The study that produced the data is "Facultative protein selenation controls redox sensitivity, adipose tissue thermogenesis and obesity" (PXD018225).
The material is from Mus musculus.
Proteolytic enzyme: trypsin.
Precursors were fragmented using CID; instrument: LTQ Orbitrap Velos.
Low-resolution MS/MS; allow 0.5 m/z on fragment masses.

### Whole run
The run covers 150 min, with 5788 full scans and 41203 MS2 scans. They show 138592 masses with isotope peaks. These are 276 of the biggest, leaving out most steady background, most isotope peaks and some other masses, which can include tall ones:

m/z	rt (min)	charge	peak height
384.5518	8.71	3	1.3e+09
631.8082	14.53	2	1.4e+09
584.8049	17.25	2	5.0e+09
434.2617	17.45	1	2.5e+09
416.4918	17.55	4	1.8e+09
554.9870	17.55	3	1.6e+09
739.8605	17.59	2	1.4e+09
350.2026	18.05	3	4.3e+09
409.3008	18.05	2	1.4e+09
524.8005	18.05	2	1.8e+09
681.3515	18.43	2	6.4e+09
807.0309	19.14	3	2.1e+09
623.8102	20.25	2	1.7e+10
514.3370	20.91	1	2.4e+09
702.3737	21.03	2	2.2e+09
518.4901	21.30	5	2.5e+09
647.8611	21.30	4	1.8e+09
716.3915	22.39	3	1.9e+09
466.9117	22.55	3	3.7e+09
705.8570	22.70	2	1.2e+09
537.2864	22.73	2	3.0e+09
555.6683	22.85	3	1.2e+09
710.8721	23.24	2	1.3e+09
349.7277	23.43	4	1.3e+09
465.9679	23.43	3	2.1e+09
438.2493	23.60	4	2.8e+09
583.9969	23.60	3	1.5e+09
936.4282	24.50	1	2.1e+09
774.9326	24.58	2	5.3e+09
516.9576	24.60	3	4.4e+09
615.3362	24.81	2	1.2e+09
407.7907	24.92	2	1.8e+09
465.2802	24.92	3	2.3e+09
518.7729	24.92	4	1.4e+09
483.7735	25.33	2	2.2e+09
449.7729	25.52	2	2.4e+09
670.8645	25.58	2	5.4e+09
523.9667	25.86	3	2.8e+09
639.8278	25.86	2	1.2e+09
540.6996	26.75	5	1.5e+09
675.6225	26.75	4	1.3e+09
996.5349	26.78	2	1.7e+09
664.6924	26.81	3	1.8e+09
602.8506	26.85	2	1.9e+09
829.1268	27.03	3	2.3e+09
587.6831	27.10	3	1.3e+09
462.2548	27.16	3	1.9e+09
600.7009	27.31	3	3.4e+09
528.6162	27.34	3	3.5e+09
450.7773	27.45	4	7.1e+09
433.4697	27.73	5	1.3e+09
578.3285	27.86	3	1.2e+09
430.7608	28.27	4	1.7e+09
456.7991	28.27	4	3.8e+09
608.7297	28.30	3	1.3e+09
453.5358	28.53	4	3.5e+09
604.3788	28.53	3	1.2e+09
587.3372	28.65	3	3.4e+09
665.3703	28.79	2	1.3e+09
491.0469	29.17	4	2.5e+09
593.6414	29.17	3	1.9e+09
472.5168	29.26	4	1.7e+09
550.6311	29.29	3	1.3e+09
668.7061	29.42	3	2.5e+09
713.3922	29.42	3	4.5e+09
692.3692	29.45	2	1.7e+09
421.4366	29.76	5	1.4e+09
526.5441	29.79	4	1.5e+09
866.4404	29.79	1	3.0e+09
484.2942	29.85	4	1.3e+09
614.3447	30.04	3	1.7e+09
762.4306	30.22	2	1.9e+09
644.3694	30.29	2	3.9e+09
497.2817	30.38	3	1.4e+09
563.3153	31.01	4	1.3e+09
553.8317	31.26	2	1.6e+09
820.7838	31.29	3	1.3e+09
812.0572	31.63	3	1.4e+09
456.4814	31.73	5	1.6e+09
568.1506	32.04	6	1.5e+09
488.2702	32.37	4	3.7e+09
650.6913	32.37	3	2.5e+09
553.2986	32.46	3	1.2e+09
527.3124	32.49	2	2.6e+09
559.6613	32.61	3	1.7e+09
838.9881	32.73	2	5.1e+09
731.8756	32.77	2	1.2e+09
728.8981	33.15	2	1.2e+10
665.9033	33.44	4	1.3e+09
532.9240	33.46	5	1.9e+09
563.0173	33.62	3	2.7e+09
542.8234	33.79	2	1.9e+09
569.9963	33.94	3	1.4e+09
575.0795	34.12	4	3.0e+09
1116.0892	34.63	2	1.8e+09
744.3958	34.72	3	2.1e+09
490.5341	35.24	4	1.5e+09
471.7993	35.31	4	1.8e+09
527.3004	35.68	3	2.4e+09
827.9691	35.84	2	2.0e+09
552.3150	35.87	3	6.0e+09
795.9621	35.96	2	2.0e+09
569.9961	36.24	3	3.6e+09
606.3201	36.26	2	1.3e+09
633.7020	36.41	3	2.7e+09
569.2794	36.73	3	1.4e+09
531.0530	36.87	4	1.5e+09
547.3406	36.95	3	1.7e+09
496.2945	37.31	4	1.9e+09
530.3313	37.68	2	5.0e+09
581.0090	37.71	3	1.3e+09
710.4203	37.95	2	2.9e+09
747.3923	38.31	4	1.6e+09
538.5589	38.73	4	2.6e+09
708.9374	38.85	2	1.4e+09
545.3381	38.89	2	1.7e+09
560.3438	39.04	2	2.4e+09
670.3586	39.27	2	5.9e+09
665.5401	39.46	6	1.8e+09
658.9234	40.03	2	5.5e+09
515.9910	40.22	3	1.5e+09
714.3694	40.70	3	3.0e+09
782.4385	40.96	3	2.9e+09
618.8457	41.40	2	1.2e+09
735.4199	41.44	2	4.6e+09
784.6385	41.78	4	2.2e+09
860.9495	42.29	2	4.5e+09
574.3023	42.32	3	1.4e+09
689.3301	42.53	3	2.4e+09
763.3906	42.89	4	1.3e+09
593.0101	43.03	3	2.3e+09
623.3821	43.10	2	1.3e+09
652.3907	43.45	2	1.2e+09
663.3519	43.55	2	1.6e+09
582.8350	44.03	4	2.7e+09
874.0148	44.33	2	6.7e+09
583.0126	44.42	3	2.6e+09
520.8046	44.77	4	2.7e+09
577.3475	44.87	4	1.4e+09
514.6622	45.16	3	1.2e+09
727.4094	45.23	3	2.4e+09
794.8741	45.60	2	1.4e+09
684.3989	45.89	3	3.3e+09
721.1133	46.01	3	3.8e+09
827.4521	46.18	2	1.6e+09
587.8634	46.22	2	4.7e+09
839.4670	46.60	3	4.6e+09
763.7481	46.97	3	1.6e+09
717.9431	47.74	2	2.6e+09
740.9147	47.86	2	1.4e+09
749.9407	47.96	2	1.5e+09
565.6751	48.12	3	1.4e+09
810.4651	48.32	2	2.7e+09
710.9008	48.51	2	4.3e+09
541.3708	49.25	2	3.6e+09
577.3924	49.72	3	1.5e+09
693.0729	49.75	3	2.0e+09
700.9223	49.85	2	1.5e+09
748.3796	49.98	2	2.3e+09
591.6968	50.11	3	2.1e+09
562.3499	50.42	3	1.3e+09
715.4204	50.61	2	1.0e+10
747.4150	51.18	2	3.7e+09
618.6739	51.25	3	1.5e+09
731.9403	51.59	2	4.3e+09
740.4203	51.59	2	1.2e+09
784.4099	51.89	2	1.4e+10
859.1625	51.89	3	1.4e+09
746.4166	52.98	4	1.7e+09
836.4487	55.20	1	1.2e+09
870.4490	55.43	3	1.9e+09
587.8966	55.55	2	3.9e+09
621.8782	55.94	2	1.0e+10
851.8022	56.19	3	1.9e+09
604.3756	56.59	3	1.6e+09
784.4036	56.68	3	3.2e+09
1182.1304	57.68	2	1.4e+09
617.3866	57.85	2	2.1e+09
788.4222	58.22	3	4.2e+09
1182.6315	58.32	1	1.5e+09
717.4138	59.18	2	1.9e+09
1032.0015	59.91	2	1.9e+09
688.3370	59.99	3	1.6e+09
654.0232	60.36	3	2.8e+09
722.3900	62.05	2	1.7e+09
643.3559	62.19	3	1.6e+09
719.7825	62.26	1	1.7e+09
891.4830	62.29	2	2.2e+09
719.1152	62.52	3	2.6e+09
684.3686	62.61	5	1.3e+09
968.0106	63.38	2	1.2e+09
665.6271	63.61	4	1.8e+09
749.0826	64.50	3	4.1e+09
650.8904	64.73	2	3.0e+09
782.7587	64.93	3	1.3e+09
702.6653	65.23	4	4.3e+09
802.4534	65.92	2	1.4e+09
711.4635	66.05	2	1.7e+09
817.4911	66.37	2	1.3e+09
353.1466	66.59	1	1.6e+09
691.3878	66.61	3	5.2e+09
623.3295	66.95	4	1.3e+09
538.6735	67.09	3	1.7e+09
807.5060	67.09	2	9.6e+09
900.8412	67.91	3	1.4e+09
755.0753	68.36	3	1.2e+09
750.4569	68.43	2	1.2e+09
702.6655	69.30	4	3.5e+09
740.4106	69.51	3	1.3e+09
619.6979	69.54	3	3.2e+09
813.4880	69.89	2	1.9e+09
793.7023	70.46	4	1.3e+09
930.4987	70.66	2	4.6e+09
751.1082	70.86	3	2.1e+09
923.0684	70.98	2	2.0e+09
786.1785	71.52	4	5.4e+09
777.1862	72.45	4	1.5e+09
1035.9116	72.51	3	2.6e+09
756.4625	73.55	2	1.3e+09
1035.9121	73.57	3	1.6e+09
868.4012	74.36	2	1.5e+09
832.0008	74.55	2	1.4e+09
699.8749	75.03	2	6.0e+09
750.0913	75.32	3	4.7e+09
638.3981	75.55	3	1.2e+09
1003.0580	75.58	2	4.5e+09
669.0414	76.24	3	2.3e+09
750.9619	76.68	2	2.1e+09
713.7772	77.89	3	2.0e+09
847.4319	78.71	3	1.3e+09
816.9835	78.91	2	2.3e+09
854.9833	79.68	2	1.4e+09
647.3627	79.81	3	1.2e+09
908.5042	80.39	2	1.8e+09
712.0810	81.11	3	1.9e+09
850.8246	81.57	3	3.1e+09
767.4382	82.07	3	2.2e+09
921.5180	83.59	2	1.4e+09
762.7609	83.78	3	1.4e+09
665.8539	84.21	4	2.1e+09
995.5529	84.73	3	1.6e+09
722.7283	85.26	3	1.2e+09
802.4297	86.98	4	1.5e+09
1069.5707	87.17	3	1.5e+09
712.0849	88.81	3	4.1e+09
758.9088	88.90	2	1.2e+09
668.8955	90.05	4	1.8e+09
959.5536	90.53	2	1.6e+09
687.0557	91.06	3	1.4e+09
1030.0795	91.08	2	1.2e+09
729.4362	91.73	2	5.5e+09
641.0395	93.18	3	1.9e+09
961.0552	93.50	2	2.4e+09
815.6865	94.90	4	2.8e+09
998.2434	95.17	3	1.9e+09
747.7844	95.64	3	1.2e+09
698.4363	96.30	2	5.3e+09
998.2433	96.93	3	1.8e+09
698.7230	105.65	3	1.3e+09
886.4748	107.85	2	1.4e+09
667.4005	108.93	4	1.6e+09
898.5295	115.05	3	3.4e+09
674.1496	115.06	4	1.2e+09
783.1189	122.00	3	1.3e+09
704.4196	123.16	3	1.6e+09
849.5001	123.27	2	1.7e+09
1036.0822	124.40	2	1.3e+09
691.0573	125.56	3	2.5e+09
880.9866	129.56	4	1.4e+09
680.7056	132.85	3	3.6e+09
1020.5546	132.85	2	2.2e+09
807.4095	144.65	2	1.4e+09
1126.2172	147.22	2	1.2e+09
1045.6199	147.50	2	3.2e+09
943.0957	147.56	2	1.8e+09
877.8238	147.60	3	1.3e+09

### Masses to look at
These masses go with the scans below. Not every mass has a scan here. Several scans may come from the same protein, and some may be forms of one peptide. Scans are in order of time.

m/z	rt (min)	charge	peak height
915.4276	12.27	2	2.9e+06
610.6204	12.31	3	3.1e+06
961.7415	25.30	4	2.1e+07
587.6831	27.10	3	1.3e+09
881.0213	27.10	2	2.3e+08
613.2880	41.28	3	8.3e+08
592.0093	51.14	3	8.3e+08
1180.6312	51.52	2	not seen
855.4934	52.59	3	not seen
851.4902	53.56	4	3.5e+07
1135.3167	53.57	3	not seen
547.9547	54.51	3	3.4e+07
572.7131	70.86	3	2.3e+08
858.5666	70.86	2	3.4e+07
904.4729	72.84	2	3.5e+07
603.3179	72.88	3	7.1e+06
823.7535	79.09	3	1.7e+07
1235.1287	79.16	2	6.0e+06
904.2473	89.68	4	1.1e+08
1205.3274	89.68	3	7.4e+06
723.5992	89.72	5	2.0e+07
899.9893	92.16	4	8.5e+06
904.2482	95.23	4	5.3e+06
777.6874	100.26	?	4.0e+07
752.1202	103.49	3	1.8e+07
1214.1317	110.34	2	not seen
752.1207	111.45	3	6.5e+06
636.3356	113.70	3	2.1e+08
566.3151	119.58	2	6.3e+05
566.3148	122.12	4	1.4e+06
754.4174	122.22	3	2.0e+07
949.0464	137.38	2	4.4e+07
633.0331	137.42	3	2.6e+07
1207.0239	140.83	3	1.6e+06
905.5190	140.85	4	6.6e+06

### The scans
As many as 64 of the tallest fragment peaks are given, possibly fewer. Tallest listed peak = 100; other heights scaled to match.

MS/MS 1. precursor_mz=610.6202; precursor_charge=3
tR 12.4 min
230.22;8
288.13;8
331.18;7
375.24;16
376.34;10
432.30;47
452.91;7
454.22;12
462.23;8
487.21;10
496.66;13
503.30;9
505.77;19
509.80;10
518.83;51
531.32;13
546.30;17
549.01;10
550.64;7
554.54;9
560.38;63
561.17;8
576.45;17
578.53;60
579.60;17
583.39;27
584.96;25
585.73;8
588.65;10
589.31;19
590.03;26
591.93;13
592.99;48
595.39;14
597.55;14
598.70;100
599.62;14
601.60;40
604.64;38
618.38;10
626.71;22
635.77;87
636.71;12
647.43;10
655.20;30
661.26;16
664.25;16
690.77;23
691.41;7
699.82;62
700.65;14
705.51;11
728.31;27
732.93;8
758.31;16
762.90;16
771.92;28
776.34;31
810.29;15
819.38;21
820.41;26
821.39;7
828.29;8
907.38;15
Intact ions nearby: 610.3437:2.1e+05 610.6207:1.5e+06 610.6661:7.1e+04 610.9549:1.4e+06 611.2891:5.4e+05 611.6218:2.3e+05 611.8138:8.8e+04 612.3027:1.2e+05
Assignments: {"288.13": "y2", "331.18": "y7^2", "375.24": "y3", "432.30": "y4", "462.23": "y9^2", "503.30": "y5", "505.77": "y10^2", "518.83": "b8-H2O^2", "531.32": "b3", "560.38": "y6", "576.45": "b9-H2O^2", "604.64": "parent-H2O^3", "618.38": "b4", "635.77": "b10^2", "661.26": "y7", "664.25": "b11^2", "699.82": "b12^2", "705.51": "b5", "728.31": "b13^2", "771.92": "b14^2", "776.34": "y8", "820.41": "b6", "821.39": "b6 iso1", "828.29": "b15^2", "907.38": "b7"}
Proposed sequence: (+229.16)-VSDSSDSM(+15.99)DTGAGSIR, 99%
Protein: ATPase inhibitor, mitochondrial (Atp5if1, O35143)

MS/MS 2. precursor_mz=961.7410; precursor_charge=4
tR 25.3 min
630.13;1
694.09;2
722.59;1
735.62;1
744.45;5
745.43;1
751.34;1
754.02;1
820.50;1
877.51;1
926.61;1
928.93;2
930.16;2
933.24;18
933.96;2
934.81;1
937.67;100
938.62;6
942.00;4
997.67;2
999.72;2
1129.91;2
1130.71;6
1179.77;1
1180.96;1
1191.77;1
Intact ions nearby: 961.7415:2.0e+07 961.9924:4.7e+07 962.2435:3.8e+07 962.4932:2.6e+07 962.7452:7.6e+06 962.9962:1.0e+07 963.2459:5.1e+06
Assignments: {"694.09": "b8^2", "744.45": "b9^2", "933.24": "y15^2", "937.67": "parent-H3PO4^4", "942.00": "b13-H3PO4^2"}
Proposed sequence: (+229.16)-AK(+229.16)EVENEQTPVS(+79.97)EPEEEK(+229.16)GSQPGPPVER, 45%; else (+229.16)-AK(+229.16)EVENEQT(+79.97)PVSEPEEEK(+229.16)GSQPGPPVER, 30%; else (+229.16)-AK(+229.16)EVENEQTPVSEPEEEK(+229.16)GS(+79.97)QPGPPVER, 5%; else something else, 20%
Protein: Band 4.1-like protein 2 (Epb41l2, O70318), if the peptide is right

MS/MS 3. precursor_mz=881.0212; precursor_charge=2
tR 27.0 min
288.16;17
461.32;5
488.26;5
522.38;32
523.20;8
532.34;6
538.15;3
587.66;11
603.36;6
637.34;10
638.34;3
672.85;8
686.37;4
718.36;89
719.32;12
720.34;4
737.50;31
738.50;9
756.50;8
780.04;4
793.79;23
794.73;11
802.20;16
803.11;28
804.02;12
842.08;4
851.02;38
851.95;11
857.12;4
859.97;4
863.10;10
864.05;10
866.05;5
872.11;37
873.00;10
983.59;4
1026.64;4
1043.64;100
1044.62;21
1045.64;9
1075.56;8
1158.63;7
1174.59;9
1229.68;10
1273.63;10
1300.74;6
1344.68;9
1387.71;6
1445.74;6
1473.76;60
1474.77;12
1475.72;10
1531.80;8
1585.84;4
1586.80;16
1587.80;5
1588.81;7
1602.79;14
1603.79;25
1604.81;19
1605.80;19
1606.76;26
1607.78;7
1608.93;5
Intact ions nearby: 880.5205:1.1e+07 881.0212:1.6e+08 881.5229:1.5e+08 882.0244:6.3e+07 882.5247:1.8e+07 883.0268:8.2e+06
Assignments: {"288.16": "y2", "461.32": "b3", "488.26": "y4", "522.38": "y7^2", "532.34": "b4", "603.36": "b5", "637.34": "b9^2", "672.85": "b10^2", "686.37": "y6", "718.36": "b6", "719.32": "b6 iso1", "737.50": "b11^2", "872.11": "parent-H2O^2", "1026.64": "y7-NH3", "1043.64": "y7", "1044.62": "y7 iso1", "1075.56": "b7", "1158.63": "y8", "1174.59": "b8", "1229.68": "y9", "1273.63": "b9", "1300.74": "y10", "1344.68": "b10", "1387.71": "y11", "1445.74": "a11", "1473.76": "b11", "1474.77": "y12", "1475.72": "y12 iso1", "1586.80": "b12", "1587.80": "b12 iso1"}
Proposed sequence: (+229.16)-GSSAADK(+229.16)VVAEIR, 99%
Protein: Peroxisomal multifunctional enzyme type 2 (Hsd17b4, P51660)

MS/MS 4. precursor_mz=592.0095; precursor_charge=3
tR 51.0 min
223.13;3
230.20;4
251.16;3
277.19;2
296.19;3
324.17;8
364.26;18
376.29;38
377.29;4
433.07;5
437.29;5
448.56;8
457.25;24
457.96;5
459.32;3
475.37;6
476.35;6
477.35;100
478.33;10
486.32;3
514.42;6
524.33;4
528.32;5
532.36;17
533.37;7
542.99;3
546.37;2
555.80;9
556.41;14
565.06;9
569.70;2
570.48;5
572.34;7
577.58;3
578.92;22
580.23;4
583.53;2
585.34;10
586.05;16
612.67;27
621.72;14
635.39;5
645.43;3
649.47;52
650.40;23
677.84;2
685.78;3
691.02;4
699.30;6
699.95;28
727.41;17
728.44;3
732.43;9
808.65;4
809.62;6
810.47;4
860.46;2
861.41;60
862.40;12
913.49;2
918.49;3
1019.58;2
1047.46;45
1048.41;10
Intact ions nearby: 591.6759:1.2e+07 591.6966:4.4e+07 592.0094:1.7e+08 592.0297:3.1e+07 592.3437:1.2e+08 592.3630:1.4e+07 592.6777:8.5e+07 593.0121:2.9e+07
Assignments: {"364.26": "y4^2", "376.29": "y1", "377.29": "y1 iso1", "457.25": "y5^2", "459.32": "y2-H2O", "477.35": "y2", "478.33": "y2 iso1", "486.32": "b3", "524.33": "b7^2", "572.34": "y3-H2O", "585.34": "b4", "586.05": "parent-H2O^3", "649.47": "b9^2", "699.95": "b10^2", "727.41": "y4", "728.44": "y4 iso1", "732.43": "b5", "861.41": "b6", "862.40": "b6 iso1", "913.49": "y5", "1047.46": "b7", "1048.41": "b7 iso1"}
Proposed sequence: (+229.16)-ANAVFEWHITK(+229.16), 99%
Protein: Peroxisomal multifunctional enzyme type 2 (Hsd17b4, P51660)

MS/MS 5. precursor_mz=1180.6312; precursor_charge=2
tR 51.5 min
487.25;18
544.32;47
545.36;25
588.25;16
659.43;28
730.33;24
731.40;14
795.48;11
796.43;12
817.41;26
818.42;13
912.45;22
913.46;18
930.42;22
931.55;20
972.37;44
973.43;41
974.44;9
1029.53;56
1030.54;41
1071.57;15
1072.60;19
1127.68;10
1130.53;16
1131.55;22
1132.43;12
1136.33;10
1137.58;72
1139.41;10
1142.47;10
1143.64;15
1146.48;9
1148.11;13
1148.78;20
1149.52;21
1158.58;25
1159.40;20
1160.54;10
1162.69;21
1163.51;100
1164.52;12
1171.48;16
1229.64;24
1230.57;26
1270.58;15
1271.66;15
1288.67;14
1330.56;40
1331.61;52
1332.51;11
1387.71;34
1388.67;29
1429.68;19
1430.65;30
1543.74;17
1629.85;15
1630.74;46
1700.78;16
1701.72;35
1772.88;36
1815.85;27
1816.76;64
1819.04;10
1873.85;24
Assignments: {"487.25": "b2 or y4", "544.32": "y5", "588.25": "b3", "659.43": "y6 or b4", "730.33": "b5", "731.40": "b5 iso1", "817.41": "b6", "818.42": "b6 iso1", "912.45": "b7-H2O", "930.42": "b7", "972.37": "y9", "1029.53": "b8", "1030.54": "b8 iso1", "1071.57": "y10", "1130.53": "b9", "1142.47": "y11", "1229.64": "y12", "1270.58": "b11-H2O", "1288.67": "b11", "1330.56": "y13", "1387.71": "b12", "1388.67": "b12 iso1", "1429.68": "y14", "1629.85": "y16", "1700.78": "y17 or b15", "1815.85": "b16"}
Proposed sequence: (+229.16)-QETAASLVTSAVGQQN(+0.98)GNVVR selected as M+1, 80%; else (+229.16)-QETAASLVTSAVGQQNGN(+0.98)VVR selected as M+1, 5%; else something else, 15%
Protein: Host cell factor 1 (Hcfc1, Q61191)

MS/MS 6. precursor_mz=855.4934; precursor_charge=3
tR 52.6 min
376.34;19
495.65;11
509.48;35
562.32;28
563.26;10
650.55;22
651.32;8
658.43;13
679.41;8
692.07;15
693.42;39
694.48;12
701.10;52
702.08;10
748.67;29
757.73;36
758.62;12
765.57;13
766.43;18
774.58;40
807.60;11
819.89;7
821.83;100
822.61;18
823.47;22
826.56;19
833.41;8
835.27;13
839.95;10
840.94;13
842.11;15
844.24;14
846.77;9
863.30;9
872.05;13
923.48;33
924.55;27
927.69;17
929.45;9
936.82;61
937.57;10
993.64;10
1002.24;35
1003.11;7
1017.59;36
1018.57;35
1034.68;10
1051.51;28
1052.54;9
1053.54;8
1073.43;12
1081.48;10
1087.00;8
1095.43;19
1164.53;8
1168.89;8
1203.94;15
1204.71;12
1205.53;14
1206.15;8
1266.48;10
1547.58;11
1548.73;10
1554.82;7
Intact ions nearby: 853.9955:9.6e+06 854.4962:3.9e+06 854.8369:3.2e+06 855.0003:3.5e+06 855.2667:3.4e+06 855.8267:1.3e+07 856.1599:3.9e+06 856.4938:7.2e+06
Assignments: {"376.34": "y1", "509.48": "b5^2", "562.32": "y2", "563.26": "y2 iso1", "650.55": "b8^2", "658.43": "b2", "692.07": "b9-H2O^2", "693.42": "y3", "694.48": "y3 iso1", "701.10": "b9^2", "748.67": "b10-H2O^2", "757.73": "b10^2", "765.57": "y11-H2O^2", "774.58": "y11^2", "821.83": "b11^2", "826.56": "a4", "872.05": "b12^2", "923.48": "y5", "927.69": "b13-H2O^2", "936.82": "b13^2", "1002.24": "b14^2", "1017.59": "b5", "1051.51": "y6", "1052.54": "y6 iso1", "1095.43": "b15^2", "1164.53": "y7"}
Proposed sequence: (+229.16)-AK(+229.16)PVYPGQTLQTEMWK(+229.16), 99%
Protein: Peroxisomal multifunctional enzyme type 2 (Hsd17b4, P51660)

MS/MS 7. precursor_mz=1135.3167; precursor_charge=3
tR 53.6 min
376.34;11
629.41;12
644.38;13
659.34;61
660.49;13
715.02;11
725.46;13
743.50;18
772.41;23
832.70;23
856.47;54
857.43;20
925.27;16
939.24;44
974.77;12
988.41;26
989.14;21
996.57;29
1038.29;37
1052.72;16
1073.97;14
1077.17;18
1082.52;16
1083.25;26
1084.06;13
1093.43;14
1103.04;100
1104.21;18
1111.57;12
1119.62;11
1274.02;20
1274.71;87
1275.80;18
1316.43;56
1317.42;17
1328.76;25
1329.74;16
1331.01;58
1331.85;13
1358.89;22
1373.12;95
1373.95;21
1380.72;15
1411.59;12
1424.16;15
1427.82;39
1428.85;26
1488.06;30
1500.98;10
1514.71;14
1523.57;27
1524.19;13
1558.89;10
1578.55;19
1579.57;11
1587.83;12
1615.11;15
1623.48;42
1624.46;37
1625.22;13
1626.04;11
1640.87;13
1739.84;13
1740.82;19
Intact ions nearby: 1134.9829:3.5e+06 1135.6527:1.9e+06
Assignments: {"376.34": "y1", "629.41": "y7^2", "644.38": "b5", "659.34": "y4", "660.49": "y4 iso1", "725.46": "b6-H2O", "743.50": "b6", "772.41": "y5", "832.70": "y11^2", "856.47": "b7", "857.43": "b7 iso1", "939.24": "b16^2", "988.41": "b17^2", "996.57": "y14^2", "1038.29": "b18^2", "1052.72": "b9 or y15-NH3^2", "1073.97": "b19^2", "1111.57": "y16^2 or y6-H2O", "1274.71": "y19^2", "1316.43": "b21^2", "1328.76": "y8", "1329.74": "y8 iso1", "1331.01": "y20^2", "1373.12": "b22^2", "1380.72": "y21^2", "1411.59": "b12", "1424.16": "y22^2", "1427.82": "y9", "1428.85": "y9 iso1", "1488.06": "y24^2", "1523.57": "y25^2", "1739.84": "b15"}
Proposed sequence: (+229.16)-QAGASVLPVETEAQEHVVAQK(+229.16)LPGEK(+229.16) selected as M+1, 98%
Protein: Band 4.1-like protein 2 (Epb41l2, O70318)

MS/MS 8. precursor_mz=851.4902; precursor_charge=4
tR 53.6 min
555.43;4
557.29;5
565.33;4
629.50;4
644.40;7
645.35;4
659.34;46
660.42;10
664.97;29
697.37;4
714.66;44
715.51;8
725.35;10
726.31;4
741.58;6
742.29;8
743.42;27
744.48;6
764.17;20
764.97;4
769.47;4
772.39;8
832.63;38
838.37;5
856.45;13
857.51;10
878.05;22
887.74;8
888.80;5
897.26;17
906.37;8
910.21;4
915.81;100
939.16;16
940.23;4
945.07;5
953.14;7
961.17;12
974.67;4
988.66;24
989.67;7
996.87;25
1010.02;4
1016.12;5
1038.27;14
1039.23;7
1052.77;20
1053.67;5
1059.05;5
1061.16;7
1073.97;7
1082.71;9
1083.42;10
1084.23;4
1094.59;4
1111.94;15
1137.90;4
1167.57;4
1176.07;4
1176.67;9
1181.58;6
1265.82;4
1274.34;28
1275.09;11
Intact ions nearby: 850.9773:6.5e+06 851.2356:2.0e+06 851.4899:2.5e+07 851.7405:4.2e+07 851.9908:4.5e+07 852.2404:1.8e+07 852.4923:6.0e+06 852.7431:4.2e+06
Assignments: {"557.29": "b4", "644.40": "b5", "645.35": "b5 iso1", "659.34": "y4", "660.42": "y4 iso1", "664.97": "y14^3 or y8^2", "714.66": "y9^2", "725.35": "b6-H2O", "743.42": "b6", "744.48": "b6 iso1", "764.17": "y10^2", "772.39": "y5", "832.63": "y11^2", "856.45": "b7", "878.05": "b21^3", "897.26": "y12^2", "915.81": "b22^3", "939.16": "b16^2", "961.17": "y13^2", "988.66": "b17^2", "996.87": "y14^2", "1038.27": "b18^2", "1052.77": "b9 or y15-NH3^2", "1061.16": "y15^2", "1111.94": "y16^2", "1181.58": "b10", "1274.34": "y19^2"}
Proposed sequence: (+229.16)-QAGASVLPVETEAQEHVVAQK(+229.16)LPGEK(+229.16), 99%
Protein: Band 4.1-like protein 2 (Epb41l2, O70318)

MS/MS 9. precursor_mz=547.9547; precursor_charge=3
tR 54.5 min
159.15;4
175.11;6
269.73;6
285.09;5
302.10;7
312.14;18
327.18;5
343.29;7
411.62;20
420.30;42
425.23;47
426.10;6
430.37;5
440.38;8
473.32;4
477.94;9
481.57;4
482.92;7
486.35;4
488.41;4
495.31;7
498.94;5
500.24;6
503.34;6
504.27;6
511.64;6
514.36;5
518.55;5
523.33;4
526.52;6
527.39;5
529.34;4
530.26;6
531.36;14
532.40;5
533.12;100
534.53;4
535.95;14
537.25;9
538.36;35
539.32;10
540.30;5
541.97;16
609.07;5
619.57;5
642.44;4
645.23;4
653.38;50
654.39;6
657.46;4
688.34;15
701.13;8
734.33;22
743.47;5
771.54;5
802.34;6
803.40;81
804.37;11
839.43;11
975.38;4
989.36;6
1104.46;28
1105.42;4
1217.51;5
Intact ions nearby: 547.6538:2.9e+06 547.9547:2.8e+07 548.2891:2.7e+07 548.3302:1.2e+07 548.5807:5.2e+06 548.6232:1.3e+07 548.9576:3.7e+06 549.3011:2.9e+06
Assignments: no ion series assigned
Proposed sequence: unidentified

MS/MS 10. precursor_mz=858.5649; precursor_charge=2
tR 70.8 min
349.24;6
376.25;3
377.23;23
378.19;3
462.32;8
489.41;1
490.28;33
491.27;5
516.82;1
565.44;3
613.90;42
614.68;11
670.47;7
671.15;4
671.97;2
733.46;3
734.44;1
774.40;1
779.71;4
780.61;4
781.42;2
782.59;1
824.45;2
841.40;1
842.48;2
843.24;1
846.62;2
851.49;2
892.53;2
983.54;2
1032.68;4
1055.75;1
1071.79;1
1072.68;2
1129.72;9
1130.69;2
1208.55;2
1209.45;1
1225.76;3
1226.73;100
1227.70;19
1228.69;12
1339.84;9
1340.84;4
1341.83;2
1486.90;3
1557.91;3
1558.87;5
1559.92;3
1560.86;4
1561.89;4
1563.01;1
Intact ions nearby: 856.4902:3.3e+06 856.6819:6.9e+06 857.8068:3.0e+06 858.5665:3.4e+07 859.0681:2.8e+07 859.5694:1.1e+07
Assignments: {"349.24": "a1", "376.25": "y1", "377.23": "b1", "378.19": "b1 iso1", "462.32": "a2", "490.28": "b2", "491.27": "b2 iso1", "565.44": "y5^2", "613.90": "y6^2", "670.47": "y7^2", "733.46": "y2", "734.44": "y2 iso1", "846.62": "y3", "983.54": "b6", "1032.68": "y4", "1129.72": "y5", "1130.69": "y5 iso1", "1226.73": "y6", "1227.70": "y6 iso1", "1339.84": "y7", "1340.84": "b7", "1341.83": "b7 iso1"}
Proposed sequence: (+229.16)-FIPPWLK(+229.16)K(+229.16), 99%
Protein: Band 4.1-like protein 2 (Epb41l2, O70318)

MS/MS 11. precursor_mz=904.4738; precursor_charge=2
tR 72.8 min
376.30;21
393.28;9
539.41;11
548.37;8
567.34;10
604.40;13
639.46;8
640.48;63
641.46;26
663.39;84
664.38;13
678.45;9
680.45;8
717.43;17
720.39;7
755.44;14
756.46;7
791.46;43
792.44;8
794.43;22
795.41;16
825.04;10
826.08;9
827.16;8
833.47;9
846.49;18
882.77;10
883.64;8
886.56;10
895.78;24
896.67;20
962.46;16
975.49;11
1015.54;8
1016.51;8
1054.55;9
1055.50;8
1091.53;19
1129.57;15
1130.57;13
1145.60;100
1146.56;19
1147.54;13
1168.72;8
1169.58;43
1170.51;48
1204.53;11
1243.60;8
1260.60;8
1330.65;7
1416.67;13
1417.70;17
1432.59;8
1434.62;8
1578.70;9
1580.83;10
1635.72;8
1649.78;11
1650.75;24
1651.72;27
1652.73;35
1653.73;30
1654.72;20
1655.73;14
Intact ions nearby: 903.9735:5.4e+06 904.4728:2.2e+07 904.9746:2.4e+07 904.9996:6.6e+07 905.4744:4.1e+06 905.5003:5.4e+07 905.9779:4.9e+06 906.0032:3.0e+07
Assignments: {"376.30": "y1", "548.37": "b3", "604.40": "y2", "663.39": "b4", "664.38": "b4 iso1", "717.43": "y3", "720.39": "b5", "833.47": "b6", "846.49": "y4", "895.78": "parent-H2O^2", "962.46": "b7", "975.49": "y5", "1091.53": "b8", "1145.60": "y7", "1146.56": "y7 iso1", "1204.53": "b9", "1243.60": "y8-NH3", "1260.60": "y8", "1432.59": "b10"}
Proposed sequence: (+229.16)-GFNDGLEELC(+125.05)K(+229.16), 99%
Protein: Exocyst complex component 7 (Exoc7, O35250)

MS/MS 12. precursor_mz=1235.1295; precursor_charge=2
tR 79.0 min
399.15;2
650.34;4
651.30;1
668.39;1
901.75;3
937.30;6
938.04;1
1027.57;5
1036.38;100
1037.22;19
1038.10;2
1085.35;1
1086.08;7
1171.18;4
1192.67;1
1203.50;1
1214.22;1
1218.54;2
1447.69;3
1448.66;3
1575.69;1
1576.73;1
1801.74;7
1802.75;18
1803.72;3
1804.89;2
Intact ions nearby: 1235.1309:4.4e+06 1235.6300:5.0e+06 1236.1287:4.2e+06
Assignments: {"399.15": "b4", "650.34": "b7-H2O", "651.30": "b7-H2O iso1", "668.39": "b7", "901.75": "y13^2", "937.30": "y14^2", "1036.38": "y16^2", "1203.50": "b12-NH3", "1447.69": "y10", "1801.74": "y13"}
Proposed sequence: (+42.01)-SGLVPTAPEQPTEEMENQIK(+229.16), 90%
Protein: Phospholipid scramblase 4 (Plscr4, P58196)

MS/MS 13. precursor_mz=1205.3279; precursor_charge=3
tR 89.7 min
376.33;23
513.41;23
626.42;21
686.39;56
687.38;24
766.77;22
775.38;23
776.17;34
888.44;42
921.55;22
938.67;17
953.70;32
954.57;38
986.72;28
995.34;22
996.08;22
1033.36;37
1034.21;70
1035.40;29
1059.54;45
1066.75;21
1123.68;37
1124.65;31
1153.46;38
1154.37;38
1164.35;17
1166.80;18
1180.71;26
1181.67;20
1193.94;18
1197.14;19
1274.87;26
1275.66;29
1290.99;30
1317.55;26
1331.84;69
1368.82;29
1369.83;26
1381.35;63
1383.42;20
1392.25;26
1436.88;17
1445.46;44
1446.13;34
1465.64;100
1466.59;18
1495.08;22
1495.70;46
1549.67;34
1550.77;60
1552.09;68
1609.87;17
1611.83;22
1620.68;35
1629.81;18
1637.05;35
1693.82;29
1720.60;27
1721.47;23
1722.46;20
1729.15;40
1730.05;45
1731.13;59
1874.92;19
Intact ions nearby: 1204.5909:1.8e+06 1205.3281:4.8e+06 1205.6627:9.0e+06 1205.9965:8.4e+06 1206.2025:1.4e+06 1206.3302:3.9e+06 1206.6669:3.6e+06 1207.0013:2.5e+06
Assignments: {"376.33": "y1", "513.41": "y2", "626.42": "y3", "686.39": "b3", "687.38": "b3 iso1", "775.38": "b9^2", "888.44": "b11^2", "938.67": "b12^2", "953.70": "y6", "995.34": "b13^2", "1033.36": "y17^2", "1059.54": "b14^2", "1066.75": "y7", "1123.68": "y8", "1124.65": "y8 iso1", "1180.71": "y9", "1181.67": "y9 iso1", "1274.87": "b19^2", "1290.99": "y20^2", "1368.82": "y11", "1369.83": "y11 iso1", "1445.46": "b22^2", "1495.08": "b23^2", "1549.67": "b9", "1629.81": "b10-NH3"}
Proposed sequence: (+229.16)-IC(+125.05)DFSNASK(+229.16)PQTIQESTGGIVEVLHK(+229.16), 99%
Protein: Peroxisomal multifunctional enzyme type 2 (Hsd17b4, P51660)

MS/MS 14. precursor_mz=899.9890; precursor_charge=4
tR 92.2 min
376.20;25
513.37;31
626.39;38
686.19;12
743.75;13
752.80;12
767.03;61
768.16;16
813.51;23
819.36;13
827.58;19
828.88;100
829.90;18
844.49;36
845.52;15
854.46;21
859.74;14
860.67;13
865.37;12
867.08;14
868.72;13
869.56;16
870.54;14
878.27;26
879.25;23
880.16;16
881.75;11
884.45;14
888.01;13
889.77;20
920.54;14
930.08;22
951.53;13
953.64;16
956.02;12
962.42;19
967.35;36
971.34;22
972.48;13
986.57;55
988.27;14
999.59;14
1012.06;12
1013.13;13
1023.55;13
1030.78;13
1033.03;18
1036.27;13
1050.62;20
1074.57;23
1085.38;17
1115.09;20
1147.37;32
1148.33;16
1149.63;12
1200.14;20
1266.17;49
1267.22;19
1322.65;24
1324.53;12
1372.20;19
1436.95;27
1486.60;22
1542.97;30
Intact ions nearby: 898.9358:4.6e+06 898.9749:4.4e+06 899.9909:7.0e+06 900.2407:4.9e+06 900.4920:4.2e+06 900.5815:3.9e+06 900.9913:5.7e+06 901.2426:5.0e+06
Relative to scan 13, this peptide measures about 17.03 Da lighter. Shared peaks include that scan's b3, y1, y2, y3, y6 and y17^2. Shifted by that mass, divided by the ion's charge: that scan's b9^2 to 767.03, b12^2 to 930.08, b13^2 to 986.57, b14^2 to 1050.62, b19^2 to 1266.17.
Assignments: {"376.20": "y1", "513.37": "y2", "626.39": "y3", "686.19": "b3", "767.03": "b9^2", "813.51": "y13^2", "854.46": "y5", "920.54": "y15^2 or b5", "930.08": "b12^2", "953.64": "y6", "971.34": "y23^3", "986.57": "b13^2", "1033.03": "y17^2", "1050.62": "b14^2", "1115.09": "b15^2", "1149.63": "b16-H2O^2", "1200.14": "b17-H2O^2", "1266.17": "b19^2", "1322.65": "b20^2", "1372.20": "b21^2", "1436.95": "b22^2", "1486.60": "b23^2", "1542.97": "b24^2"}
Proposed sequence: (+229.16)-IC(+125.05)DFSN(-17.03)ASK(+229.16)PQTIQESTGGIVEVLHK(+229.16), 65%; else something else, 35%
Protein: Peroxisomal multifunctional enzyme type 2 (Hsd17b4, P51660), if the peptide is right

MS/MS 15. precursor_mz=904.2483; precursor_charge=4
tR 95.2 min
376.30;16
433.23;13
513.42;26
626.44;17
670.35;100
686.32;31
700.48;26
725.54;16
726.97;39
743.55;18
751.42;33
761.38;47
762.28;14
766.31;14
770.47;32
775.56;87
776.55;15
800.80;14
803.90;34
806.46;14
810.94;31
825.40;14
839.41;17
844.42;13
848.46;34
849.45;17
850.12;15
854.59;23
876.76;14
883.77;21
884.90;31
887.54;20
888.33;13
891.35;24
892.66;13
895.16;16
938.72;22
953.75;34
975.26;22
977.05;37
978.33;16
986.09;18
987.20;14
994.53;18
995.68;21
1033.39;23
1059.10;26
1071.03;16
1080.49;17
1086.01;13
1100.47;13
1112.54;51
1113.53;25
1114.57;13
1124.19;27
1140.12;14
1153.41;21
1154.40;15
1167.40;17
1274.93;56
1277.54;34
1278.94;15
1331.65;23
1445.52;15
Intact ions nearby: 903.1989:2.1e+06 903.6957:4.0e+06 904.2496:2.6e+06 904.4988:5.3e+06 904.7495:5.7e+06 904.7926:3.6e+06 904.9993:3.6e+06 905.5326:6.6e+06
Same neutral mass as scan 13, at another charge, but 6 min later. The peaks in common include scan 13's b14^2, b19^2, b22^2, y1, y2, y3, y6 and y17^2.
Assignments: {"376.30": "y1", "513.42": "y2", "626.44": "y3", "686.32": "b3", "725.54": "y4", "775.56": "b9^2", "854.59": "y5", "938.72": "b12^2", "953.75": "y6", "977.05": "y23^3", "986.09": "b13-H2O^2", "1033.39": "y17^2", "1059.10": "b14^2", "1080.49": "b25^3", "1167.40": "b16^2", "1274.93": "b19^2", "1331.65": "b20^2", "1445.52": "b22^2"}
Proposed sequence: (+229.16)-IC(+125.05)DFSNASK(+229.16)PQTIQESTGGIVEVLHK(+229.16), 99%
Protein: Peroxisomal multifunctional enzyme type 2 (Hsd17b4, P51660)

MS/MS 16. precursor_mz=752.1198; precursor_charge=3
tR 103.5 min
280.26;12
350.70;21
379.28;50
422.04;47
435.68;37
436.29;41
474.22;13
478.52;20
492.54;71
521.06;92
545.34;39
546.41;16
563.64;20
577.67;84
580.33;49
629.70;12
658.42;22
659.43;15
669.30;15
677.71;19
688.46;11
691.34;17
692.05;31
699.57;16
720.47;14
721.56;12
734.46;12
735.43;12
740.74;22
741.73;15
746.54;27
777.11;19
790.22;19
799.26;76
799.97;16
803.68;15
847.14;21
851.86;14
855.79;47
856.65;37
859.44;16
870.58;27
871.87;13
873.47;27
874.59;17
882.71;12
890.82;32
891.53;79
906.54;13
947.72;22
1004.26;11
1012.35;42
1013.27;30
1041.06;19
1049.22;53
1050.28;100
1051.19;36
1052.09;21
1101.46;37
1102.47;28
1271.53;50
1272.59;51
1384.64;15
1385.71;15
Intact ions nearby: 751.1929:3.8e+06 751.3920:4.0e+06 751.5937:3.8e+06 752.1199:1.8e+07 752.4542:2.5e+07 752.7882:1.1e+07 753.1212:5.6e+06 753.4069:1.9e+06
Assignments: {"350.70": "b2^2", "379.28": "b3^2", "436.29": "b4^2", "474.22": "y4", "492.54": "b5^2", "521.06": "b6^2", "545.34": "y5", "546.41": "y5 iso1", "577.67": "b7^2", "658.42": "y6", "691.34": "b8^2", "799.26": "b10^2", "855.79": "b11^2", "870.58": "b4", "873.47": "y8", "874.59": "y8 iso1", "891.53": "b12^2", "947.72": "b13^2", "1012.35": "b14^2", "1041.06": "b15^2", "1101.46": "y9", "1102.47": "y9 iso1", "1271.53": "y11", "1384.64": "y12", "1385.71": "y12 iso1"}
Proposed sequence: (+229.16)-K(+229.16)LGILGLC(+125.05)NTLAIEGR, 99%
Protein: Peroxisomal multifunctional enzyme type 2 (Hsd17b4, P51660)

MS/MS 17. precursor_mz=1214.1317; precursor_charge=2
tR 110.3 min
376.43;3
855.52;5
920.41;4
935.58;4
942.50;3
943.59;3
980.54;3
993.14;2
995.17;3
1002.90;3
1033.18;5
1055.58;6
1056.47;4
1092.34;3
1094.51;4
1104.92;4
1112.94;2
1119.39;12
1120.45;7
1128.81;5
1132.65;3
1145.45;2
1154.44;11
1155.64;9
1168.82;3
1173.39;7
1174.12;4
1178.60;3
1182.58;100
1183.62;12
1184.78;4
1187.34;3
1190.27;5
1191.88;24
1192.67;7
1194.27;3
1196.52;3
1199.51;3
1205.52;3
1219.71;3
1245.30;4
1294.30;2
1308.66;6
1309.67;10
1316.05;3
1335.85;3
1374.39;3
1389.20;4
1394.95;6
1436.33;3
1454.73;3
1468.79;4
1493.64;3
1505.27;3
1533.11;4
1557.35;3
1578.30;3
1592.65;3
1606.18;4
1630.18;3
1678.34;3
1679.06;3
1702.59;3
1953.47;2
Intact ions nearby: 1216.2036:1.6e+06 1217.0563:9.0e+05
Assignments: {"855.52": "y5", "942.50": "y6", "943.59": "y6 iso1", "1055.58": "y7", "1056.47": "y7 iso1", "1094.51": "y8-H2O", "1119.39": "b9", "1120.45": "b9 iso1", "1308.66": "y10", "1468.79": "b13-NH3", "1679.06": "y14"}
Proposed sequence: (+229.16)-SMM(+15.99)N(-17.03)GGLAEVPGLSFNFAK(+229.16), 20%; else (+229.16)-SM(+15.99)MN(-17.03)GGLAEVPGLSFNFAK(+229.16), 15%; else something else, 65%
Protein: Peroxisomal multifunctional enzyme type 2 (Hsd17b4, P51660), if the peptide is right

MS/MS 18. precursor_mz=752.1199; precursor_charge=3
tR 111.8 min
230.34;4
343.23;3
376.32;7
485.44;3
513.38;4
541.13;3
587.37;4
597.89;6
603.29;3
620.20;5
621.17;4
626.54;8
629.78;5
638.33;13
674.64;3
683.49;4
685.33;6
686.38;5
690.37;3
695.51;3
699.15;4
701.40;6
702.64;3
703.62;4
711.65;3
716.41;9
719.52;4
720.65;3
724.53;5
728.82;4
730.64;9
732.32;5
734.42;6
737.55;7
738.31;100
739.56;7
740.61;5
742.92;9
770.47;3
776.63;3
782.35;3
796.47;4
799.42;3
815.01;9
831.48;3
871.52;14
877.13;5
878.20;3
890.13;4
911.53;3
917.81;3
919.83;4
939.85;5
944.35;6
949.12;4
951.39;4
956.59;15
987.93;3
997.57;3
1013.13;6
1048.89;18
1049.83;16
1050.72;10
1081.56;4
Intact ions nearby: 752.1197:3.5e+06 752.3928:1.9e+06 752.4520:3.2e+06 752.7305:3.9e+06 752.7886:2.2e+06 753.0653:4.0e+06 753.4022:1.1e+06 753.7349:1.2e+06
Assignments: {"343.23": "b1", "376.32": "y1", "485.44": "a3", "513.38": "b3", "626.54": "b4", "638.33": "y15^3", "683.49": "b5", "796.47": "b6", "815.01": "y12^2", "831.48": "y5", "871.52": "y13^2", "956.59": "y15^2"}
Proposed sequence: (+229.16)-LGILGLC(+125.05)NTLAIEGRK(+229.16), 90%
Protein: Peroxisomal multifunctional enzyme type 2 (Hsd17b4, P51660)

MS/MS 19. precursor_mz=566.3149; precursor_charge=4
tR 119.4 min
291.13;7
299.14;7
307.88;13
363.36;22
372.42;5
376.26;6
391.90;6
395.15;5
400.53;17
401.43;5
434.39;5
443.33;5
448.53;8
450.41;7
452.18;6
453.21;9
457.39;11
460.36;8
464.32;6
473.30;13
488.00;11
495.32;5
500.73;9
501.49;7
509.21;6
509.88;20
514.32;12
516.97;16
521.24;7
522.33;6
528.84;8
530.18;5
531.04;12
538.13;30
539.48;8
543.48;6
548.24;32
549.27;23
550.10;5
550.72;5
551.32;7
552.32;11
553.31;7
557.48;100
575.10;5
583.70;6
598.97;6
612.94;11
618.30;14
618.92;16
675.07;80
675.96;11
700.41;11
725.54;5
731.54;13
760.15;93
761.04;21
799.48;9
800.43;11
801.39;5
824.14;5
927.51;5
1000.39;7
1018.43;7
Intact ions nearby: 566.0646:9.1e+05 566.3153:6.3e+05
Assignments: {"488.00": "y13^3", "514.32": "b3", "539.48": "y9^2", "548.24": "b9-H2O^2", "557.48": "b9^2", "618.30": "y11^2", "675.07": "y12^2", "731.54": "y13^2", "760.15": "y14^2", "800.43": "b6", "801.39": "b6 iso1", "824.14": "y15^2"}
Proposed sequence: (+229.16)-LGNTQGIISAFSTIMSVHR selected as M+1, 98%
Protein: ATP synthase peripheral stalk subunit OSCP, mitochondrial (Atp5po, Q9DB20)

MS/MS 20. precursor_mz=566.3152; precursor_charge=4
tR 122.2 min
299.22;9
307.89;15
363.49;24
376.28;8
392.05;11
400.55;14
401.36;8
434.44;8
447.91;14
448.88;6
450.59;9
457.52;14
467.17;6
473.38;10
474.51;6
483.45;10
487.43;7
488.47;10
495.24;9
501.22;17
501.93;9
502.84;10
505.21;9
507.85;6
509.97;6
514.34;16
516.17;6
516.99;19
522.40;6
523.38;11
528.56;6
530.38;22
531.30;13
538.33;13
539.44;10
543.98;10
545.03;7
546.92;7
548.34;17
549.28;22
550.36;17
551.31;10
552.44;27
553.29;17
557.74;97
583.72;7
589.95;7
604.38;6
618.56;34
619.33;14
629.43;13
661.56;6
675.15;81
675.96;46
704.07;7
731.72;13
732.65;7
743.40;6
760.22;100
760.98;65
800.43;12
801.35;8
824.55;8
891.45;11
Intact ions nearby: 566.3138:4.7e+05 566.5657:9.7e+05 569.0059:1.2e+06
Assignments: {"450.59": "y12^3", "514.34": "b3", "557.74": "b9^2", "618.56": "y11^2", "629.43": "y5", "675.15": "y12^2", "731.72": "y13^2", "743.40": "b5", "760.22": "y14^2", "800.43": "b6"}
Proposed sequence: (+229.16)-LGNTQGIISAFSTIMSVHR selected as M+1, 60%; else something else, 40%
Protein: ATP synthase peripheral stalk subunit OSCP, mitochondrial (Atp5po, Q9DB20), if the peptide is right

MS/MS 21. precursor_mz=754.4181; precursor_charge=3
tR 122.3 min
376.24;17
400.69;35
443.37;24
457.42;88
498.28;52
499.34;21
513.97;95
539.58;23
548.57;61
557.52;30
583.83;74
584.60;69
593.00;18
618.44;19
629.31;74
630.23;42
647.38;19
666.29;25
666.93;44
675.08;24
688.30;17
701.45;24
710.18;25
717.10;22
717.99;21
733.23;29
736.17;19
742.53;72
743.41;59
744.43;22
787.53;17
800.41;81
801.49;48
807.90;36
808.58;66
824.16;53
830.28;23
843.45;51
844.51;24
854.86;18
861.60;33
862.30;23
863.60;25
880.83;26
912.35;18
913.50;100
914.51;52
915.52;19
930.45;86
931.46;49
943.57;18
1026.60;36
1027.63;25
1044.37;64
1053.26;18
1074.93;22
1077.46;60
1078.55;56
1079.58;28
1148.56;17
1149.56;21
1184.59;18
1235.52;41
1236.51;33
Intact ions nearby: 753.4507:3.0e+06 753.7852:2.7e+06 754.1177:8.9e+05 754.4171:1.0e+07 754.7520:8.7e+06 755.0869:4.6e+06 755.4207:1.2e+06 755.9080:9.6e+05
Assignments: {"498.28": "y4", "499.34": "y4 iso1", "539.58": "y9^2", "557.52": "b9^2", "593.00": "b10^2", "618.44": "y11^2", "629.31": "y5", "675.08": "y12^2", "710.18": "b12^2", "742.53": "y6", "800.41": "b6", "801.49": "b6 iso1", "807.90": "b14-H2O^2", "824.16": "y15^2", "843.45": "y7", "844.51": "y7 iso1", "913.50": "b7", "914.51": "b7 iso1", "930.45": "y8", "1026.60": "b8", "1027.63": "b8 iso1", "1044.37": "b18^2", "1077.46": "y9", "1148.56": "y10", "1184.59": "b10", "1235.52": "y11", "1236.51": "y11 iso1"}
Proposed sequence: (+229.16)-LGNTQGIISAFSTIMSVHR, 99%
Protein: ATP synthase peripheral stalk subunit OSCP, mitochondrial (Atp5po, Q9DB20)

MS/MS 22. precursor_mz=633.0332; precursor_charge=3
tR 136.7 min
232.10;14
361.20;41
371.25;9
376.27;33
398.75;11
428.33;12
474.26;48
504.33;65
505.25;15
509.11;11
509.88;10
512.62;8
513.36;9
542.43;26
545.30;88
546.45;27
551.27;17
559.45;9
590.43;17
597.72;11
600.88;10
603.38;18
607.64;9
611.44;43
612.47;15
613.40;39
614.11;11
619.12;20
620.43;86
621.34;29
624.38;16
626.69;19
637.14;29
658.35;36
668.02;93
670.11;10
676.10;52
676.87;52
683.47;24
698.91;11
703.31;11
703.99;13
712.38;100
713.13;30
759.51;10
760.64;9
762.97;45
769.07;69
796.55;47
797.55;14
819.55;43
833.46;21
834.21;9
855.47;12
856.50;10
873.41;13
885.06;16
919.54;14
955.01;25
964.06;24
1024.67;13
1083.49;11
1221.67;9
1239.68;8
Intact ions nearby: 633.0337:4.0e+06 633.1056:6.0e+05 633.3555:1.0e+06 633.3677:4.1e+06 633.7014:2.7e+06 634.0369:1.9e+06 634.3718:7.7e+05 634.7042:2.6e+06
Against scan 16, this peptide measures about 357.26 Da lighter. Recurring here: scan 16's y4, y5, y6 and y8. Shifted by that mass, divided by the ion's charge: that scan's b4 to 513.36 (b3 here), b10^2 to 620.43 (b9^2 here), b11^2 to 676.87 (b10^2 here), b13^2 to 769.07 (b12^2 here), b14^2 to 833.46 (b13^2 here).
Assignments: {"232.10": "y2", "361.20": "y3", "371.25": "y7-H2O^2", "474.26": "y4", "513.36": "b3", "542.43": "y9-H2O^2", "545.30": "y5", "546.45": "y5 iso1", "551.27": "y9^2", "611.44": "b9-H2O^2", "620.43": "b9^2", "658.35": "y6", "668.02": "b10-H2O^2", "676.87": "b10^2", "683.47": "b5", "712.38": "b11^2", "759.51": "y7", "769.07": "b12^2", "796.55": "b6", "797.55": "b6 iso1", "833.46": "b13^2", "855.47": "y8-H2O", "873.41": "y8", "1024.67": "b7", "1083.49": "y9-H2O", "1221.67": "b9-H2O", "1239.68": "b9"}
Proposed sequence: (+229.16)-LGILGLC(+125.05)NTLAIEGR, 99%
Protein: Peroxisomal multifunctional enzyme type 2 (Hsd17b4, P51660)

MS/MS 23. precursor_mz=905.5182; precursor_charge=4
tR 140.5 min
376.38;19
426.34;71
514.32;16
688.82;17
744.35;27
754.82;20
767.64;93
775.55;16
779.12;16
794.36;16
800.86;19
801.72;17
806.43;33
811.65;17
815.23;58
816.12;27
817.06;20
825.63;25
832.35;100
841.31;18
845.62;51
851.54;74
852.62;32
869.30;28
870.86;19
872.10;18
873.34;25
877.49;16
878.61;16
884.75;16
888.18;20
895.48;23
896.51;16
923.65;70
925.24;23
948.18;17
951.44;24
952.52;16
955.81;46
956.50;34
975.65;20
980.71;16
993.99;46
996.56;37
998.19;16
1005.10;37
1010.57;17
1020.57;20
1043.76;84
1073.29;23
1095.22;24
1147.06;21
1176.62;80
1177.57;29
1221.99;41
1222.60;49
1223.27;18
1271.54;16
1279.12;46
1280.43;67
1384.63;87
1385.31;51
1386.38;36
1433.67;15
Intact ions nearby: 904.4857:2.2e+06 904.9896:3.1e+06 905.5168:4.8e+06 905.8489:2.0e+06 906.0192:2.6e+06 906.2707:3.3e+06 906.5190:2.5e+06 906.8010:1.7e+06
Assignments: {"376.38": "y1", "426.34": "y6^2", "767.64": "y10^2", "800.86": "b14^2", "845.62": "y12^2", "851.54": "y6", "852.62": "y6 iso1", "956.50": "b17-H2O^2", "993.99": "b18^2", "1010.57": "y15^2", "1043.76": "b19^2", "1095.22": "y17^2", "1176.62": "y9", "1177.57": "y9 iso1", "1222.60": "b20^2", "1384.63": "b23^2", "1433.67": "b24^2"}
Proposed sequence: (+229.16)-MQAAATLTEVANGIESLGVK(+229.16)PDLPPPPSK(+229.16), 90%
Protein: Host cell factor 1 (Hcfc1, Q61191)

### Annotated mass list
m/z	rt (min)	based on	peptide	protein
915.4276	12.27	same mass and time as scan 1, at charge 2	(+229.16)-VSDSSDSM(+15.99)DTGAGSIR	Atp5if1
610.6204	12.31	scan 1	(+229.16)-VSDSSDSM(+15.99)DTGAGSIR	Atp5if1
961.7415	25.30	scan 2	(+229.16)-AK(+229.16)EVENEQTPVS(+79.97)EPEEEK(+229.16)GSQPGPPVER (only a guess)	Epb41l2, if the peptide is right
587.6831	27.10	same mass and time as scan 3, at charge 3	(+229.16)-GSSAADK(+229.16)VVAEIR	Hsd17b4
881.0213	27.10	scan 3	(+229.16)-GSSAADK(+229.16)VVAEIR	Hsd17b4
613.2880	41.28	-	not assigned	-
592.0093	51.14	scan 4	(+229.16)-ANAVFEWHITK(+229.16)	Hsd17b4
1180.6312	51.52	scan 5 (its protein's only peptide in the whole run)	(+229.16)-QETAASLVTSAVGQQN(+0.98)GNVVR selected as M+1 (uncertain)	Hcfc1 (rests on one peptide)
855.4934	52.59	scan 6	(+229.16)-AK(+229.16)PVYPGQTLQTEMWK(+229.16)	Hsd17b4
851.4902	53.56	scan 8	(+229.16)-QAGASVLPVETEAQEHVVAQK(+229.16)LPGEK(+229.16)	Epb41l2
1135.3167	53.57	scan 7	(+229.16)-QAGASVLPVETEAQEHVVAQK(+229.16)LPGEK(+229.16) selected as M+1	Epb41l2
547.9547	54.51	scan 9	not assigned	-
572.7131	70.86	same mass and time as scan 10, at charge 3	(+229.16)-FIPPWLK(+229.16)K(+229.16)	Epb41l2
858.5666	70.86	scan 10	(+229.16)-FIPPWLK(+229.16)K(+229.16)	Epb41l2
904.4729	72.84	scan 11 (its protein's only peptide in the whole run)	(+229.16)-GFNDGLEELC(+125.05)K(+229.16)	Exoc7 (rests on one peptide)
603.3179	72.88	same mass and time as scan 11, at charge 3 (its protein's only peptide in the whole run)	(+229.16)-GFNDGLEELC(+125.05)K(+229.16)	Exoc7 (rests on one peptide)
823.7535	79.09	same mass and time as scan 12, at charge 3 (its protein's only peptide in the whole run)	(+42.01)-SGLVPTAPEQPTEEMENQIK(+229.16)	Plscr4 (rests on one peptide)
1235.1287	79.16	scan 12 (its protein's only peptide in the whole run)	(+42.01)-SGLVPTAPEQPTEEMENQIK(+229.16)	Plscr4 (rests on one peptide)
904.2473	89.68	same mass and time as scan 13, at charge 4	(+229.16)-IC(+125.05)DFSNASK(+229.16)PQTIQESTGGIVEVLHK(+229.16)	Hsd17b4
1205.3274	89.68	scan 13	(+229.16)-IC(+125.05)DFSNASK(+229.16)PQTIQESTGGIVEVLHK(+229.16)	Hsd17b4
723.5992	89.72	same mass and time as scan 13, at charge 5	(+229.16)-IC(+125.05)DFSNASK(+229.16)PQTIQESTGGIVEVLHK(+229.16)	Hsd17b4
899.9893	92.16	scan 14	(+229.16)-IC(+125.05)DFSN(-17.03)ASK(+229.16)PQTIQESTGGIVEVLHK(+229.16) (uncertain)	Hsd17b4, if the peptide is right
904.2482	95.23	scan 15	(+229.16)-IC(+125.05)DFSNASK(+229.16)PQTIQESTGGIVEVLHK(+229.16)	Hsd17b4
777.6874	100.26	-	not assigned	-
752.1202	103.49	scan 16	(+229.16)-K(+229.16)LGILGLC(+125.05)NTLAIEGR	Hsd17b4
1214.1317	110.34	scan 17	(+229.16)-SMM(+15.99)N(-17.03)GGLAEVPGLSFNFAK(+229.16) (only a guess)	Hsd17b4, if the peptide is right
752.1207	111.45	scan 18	(+229.16)-LGILGLC(+125.05)NTLAIEGRK(+229.16)	Hsd17b4
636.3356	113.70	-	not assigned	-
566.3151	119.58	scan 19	(+229.16)-LGNTQGIISAFSTIMSVHR selected as M+1	Atp5po
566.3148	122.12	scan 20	(+229.16)-LGNTQGIISAFSTIMSVHR selected as M+1 (uncertain)	Atp5po, if the peptide is right
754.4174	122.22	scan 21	(+229.16)-LGNTQGIISAFSTIMSVHR	Atp5po
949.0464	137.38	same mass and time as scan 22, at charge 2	(+229.16)-LGILGLC(+125.05)NTLAIEGR	Hsd17b4
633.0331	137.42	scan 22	(+229.16)-LGILGLC(+125.05)NTLAIEGR	Hsd17b4
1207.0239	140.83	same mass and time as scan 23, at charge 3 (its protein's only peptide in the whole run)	(+229.16)-MQAAATLTEVANGIESLGVK(+229.16)PDLPPPPSK(+229.16)	Hcfc1 (rests on one peptide)
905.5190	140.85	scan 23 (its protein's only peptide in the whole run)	(+229.16)-MQAAATLTEVANGIESLGVK(+229.16)PDLPPPPSK(+229.16)	Hcfc1 (rests on one peptide)

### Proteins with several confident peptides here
- Scans 3, 4, 6, 13, 15, 16, 18 and 22: 7 peptides of Peroxisomal multifunctional enzyme type 2 (Hsd17b4, P51660). These scans cover residues 51-63, 168-184, 276-301, 563-578 and 645-655 of its 735 residues. Scans 14 and 17 may belong here too.
- Scans 5 and 23: 2 peptides of Host cell factor 1 (Hcfc1, Q61191). These scans cover residues 1053-1073 and 1785-1813 of its 2045 residues.
- Scans 7, 8 and 10: 2 peptides of Band 4.1-like protein 2 (Epb41l2, O70318). These scans cover residues 76-83 and 785-810 of its 988 residues. Scan 2 may belong here too.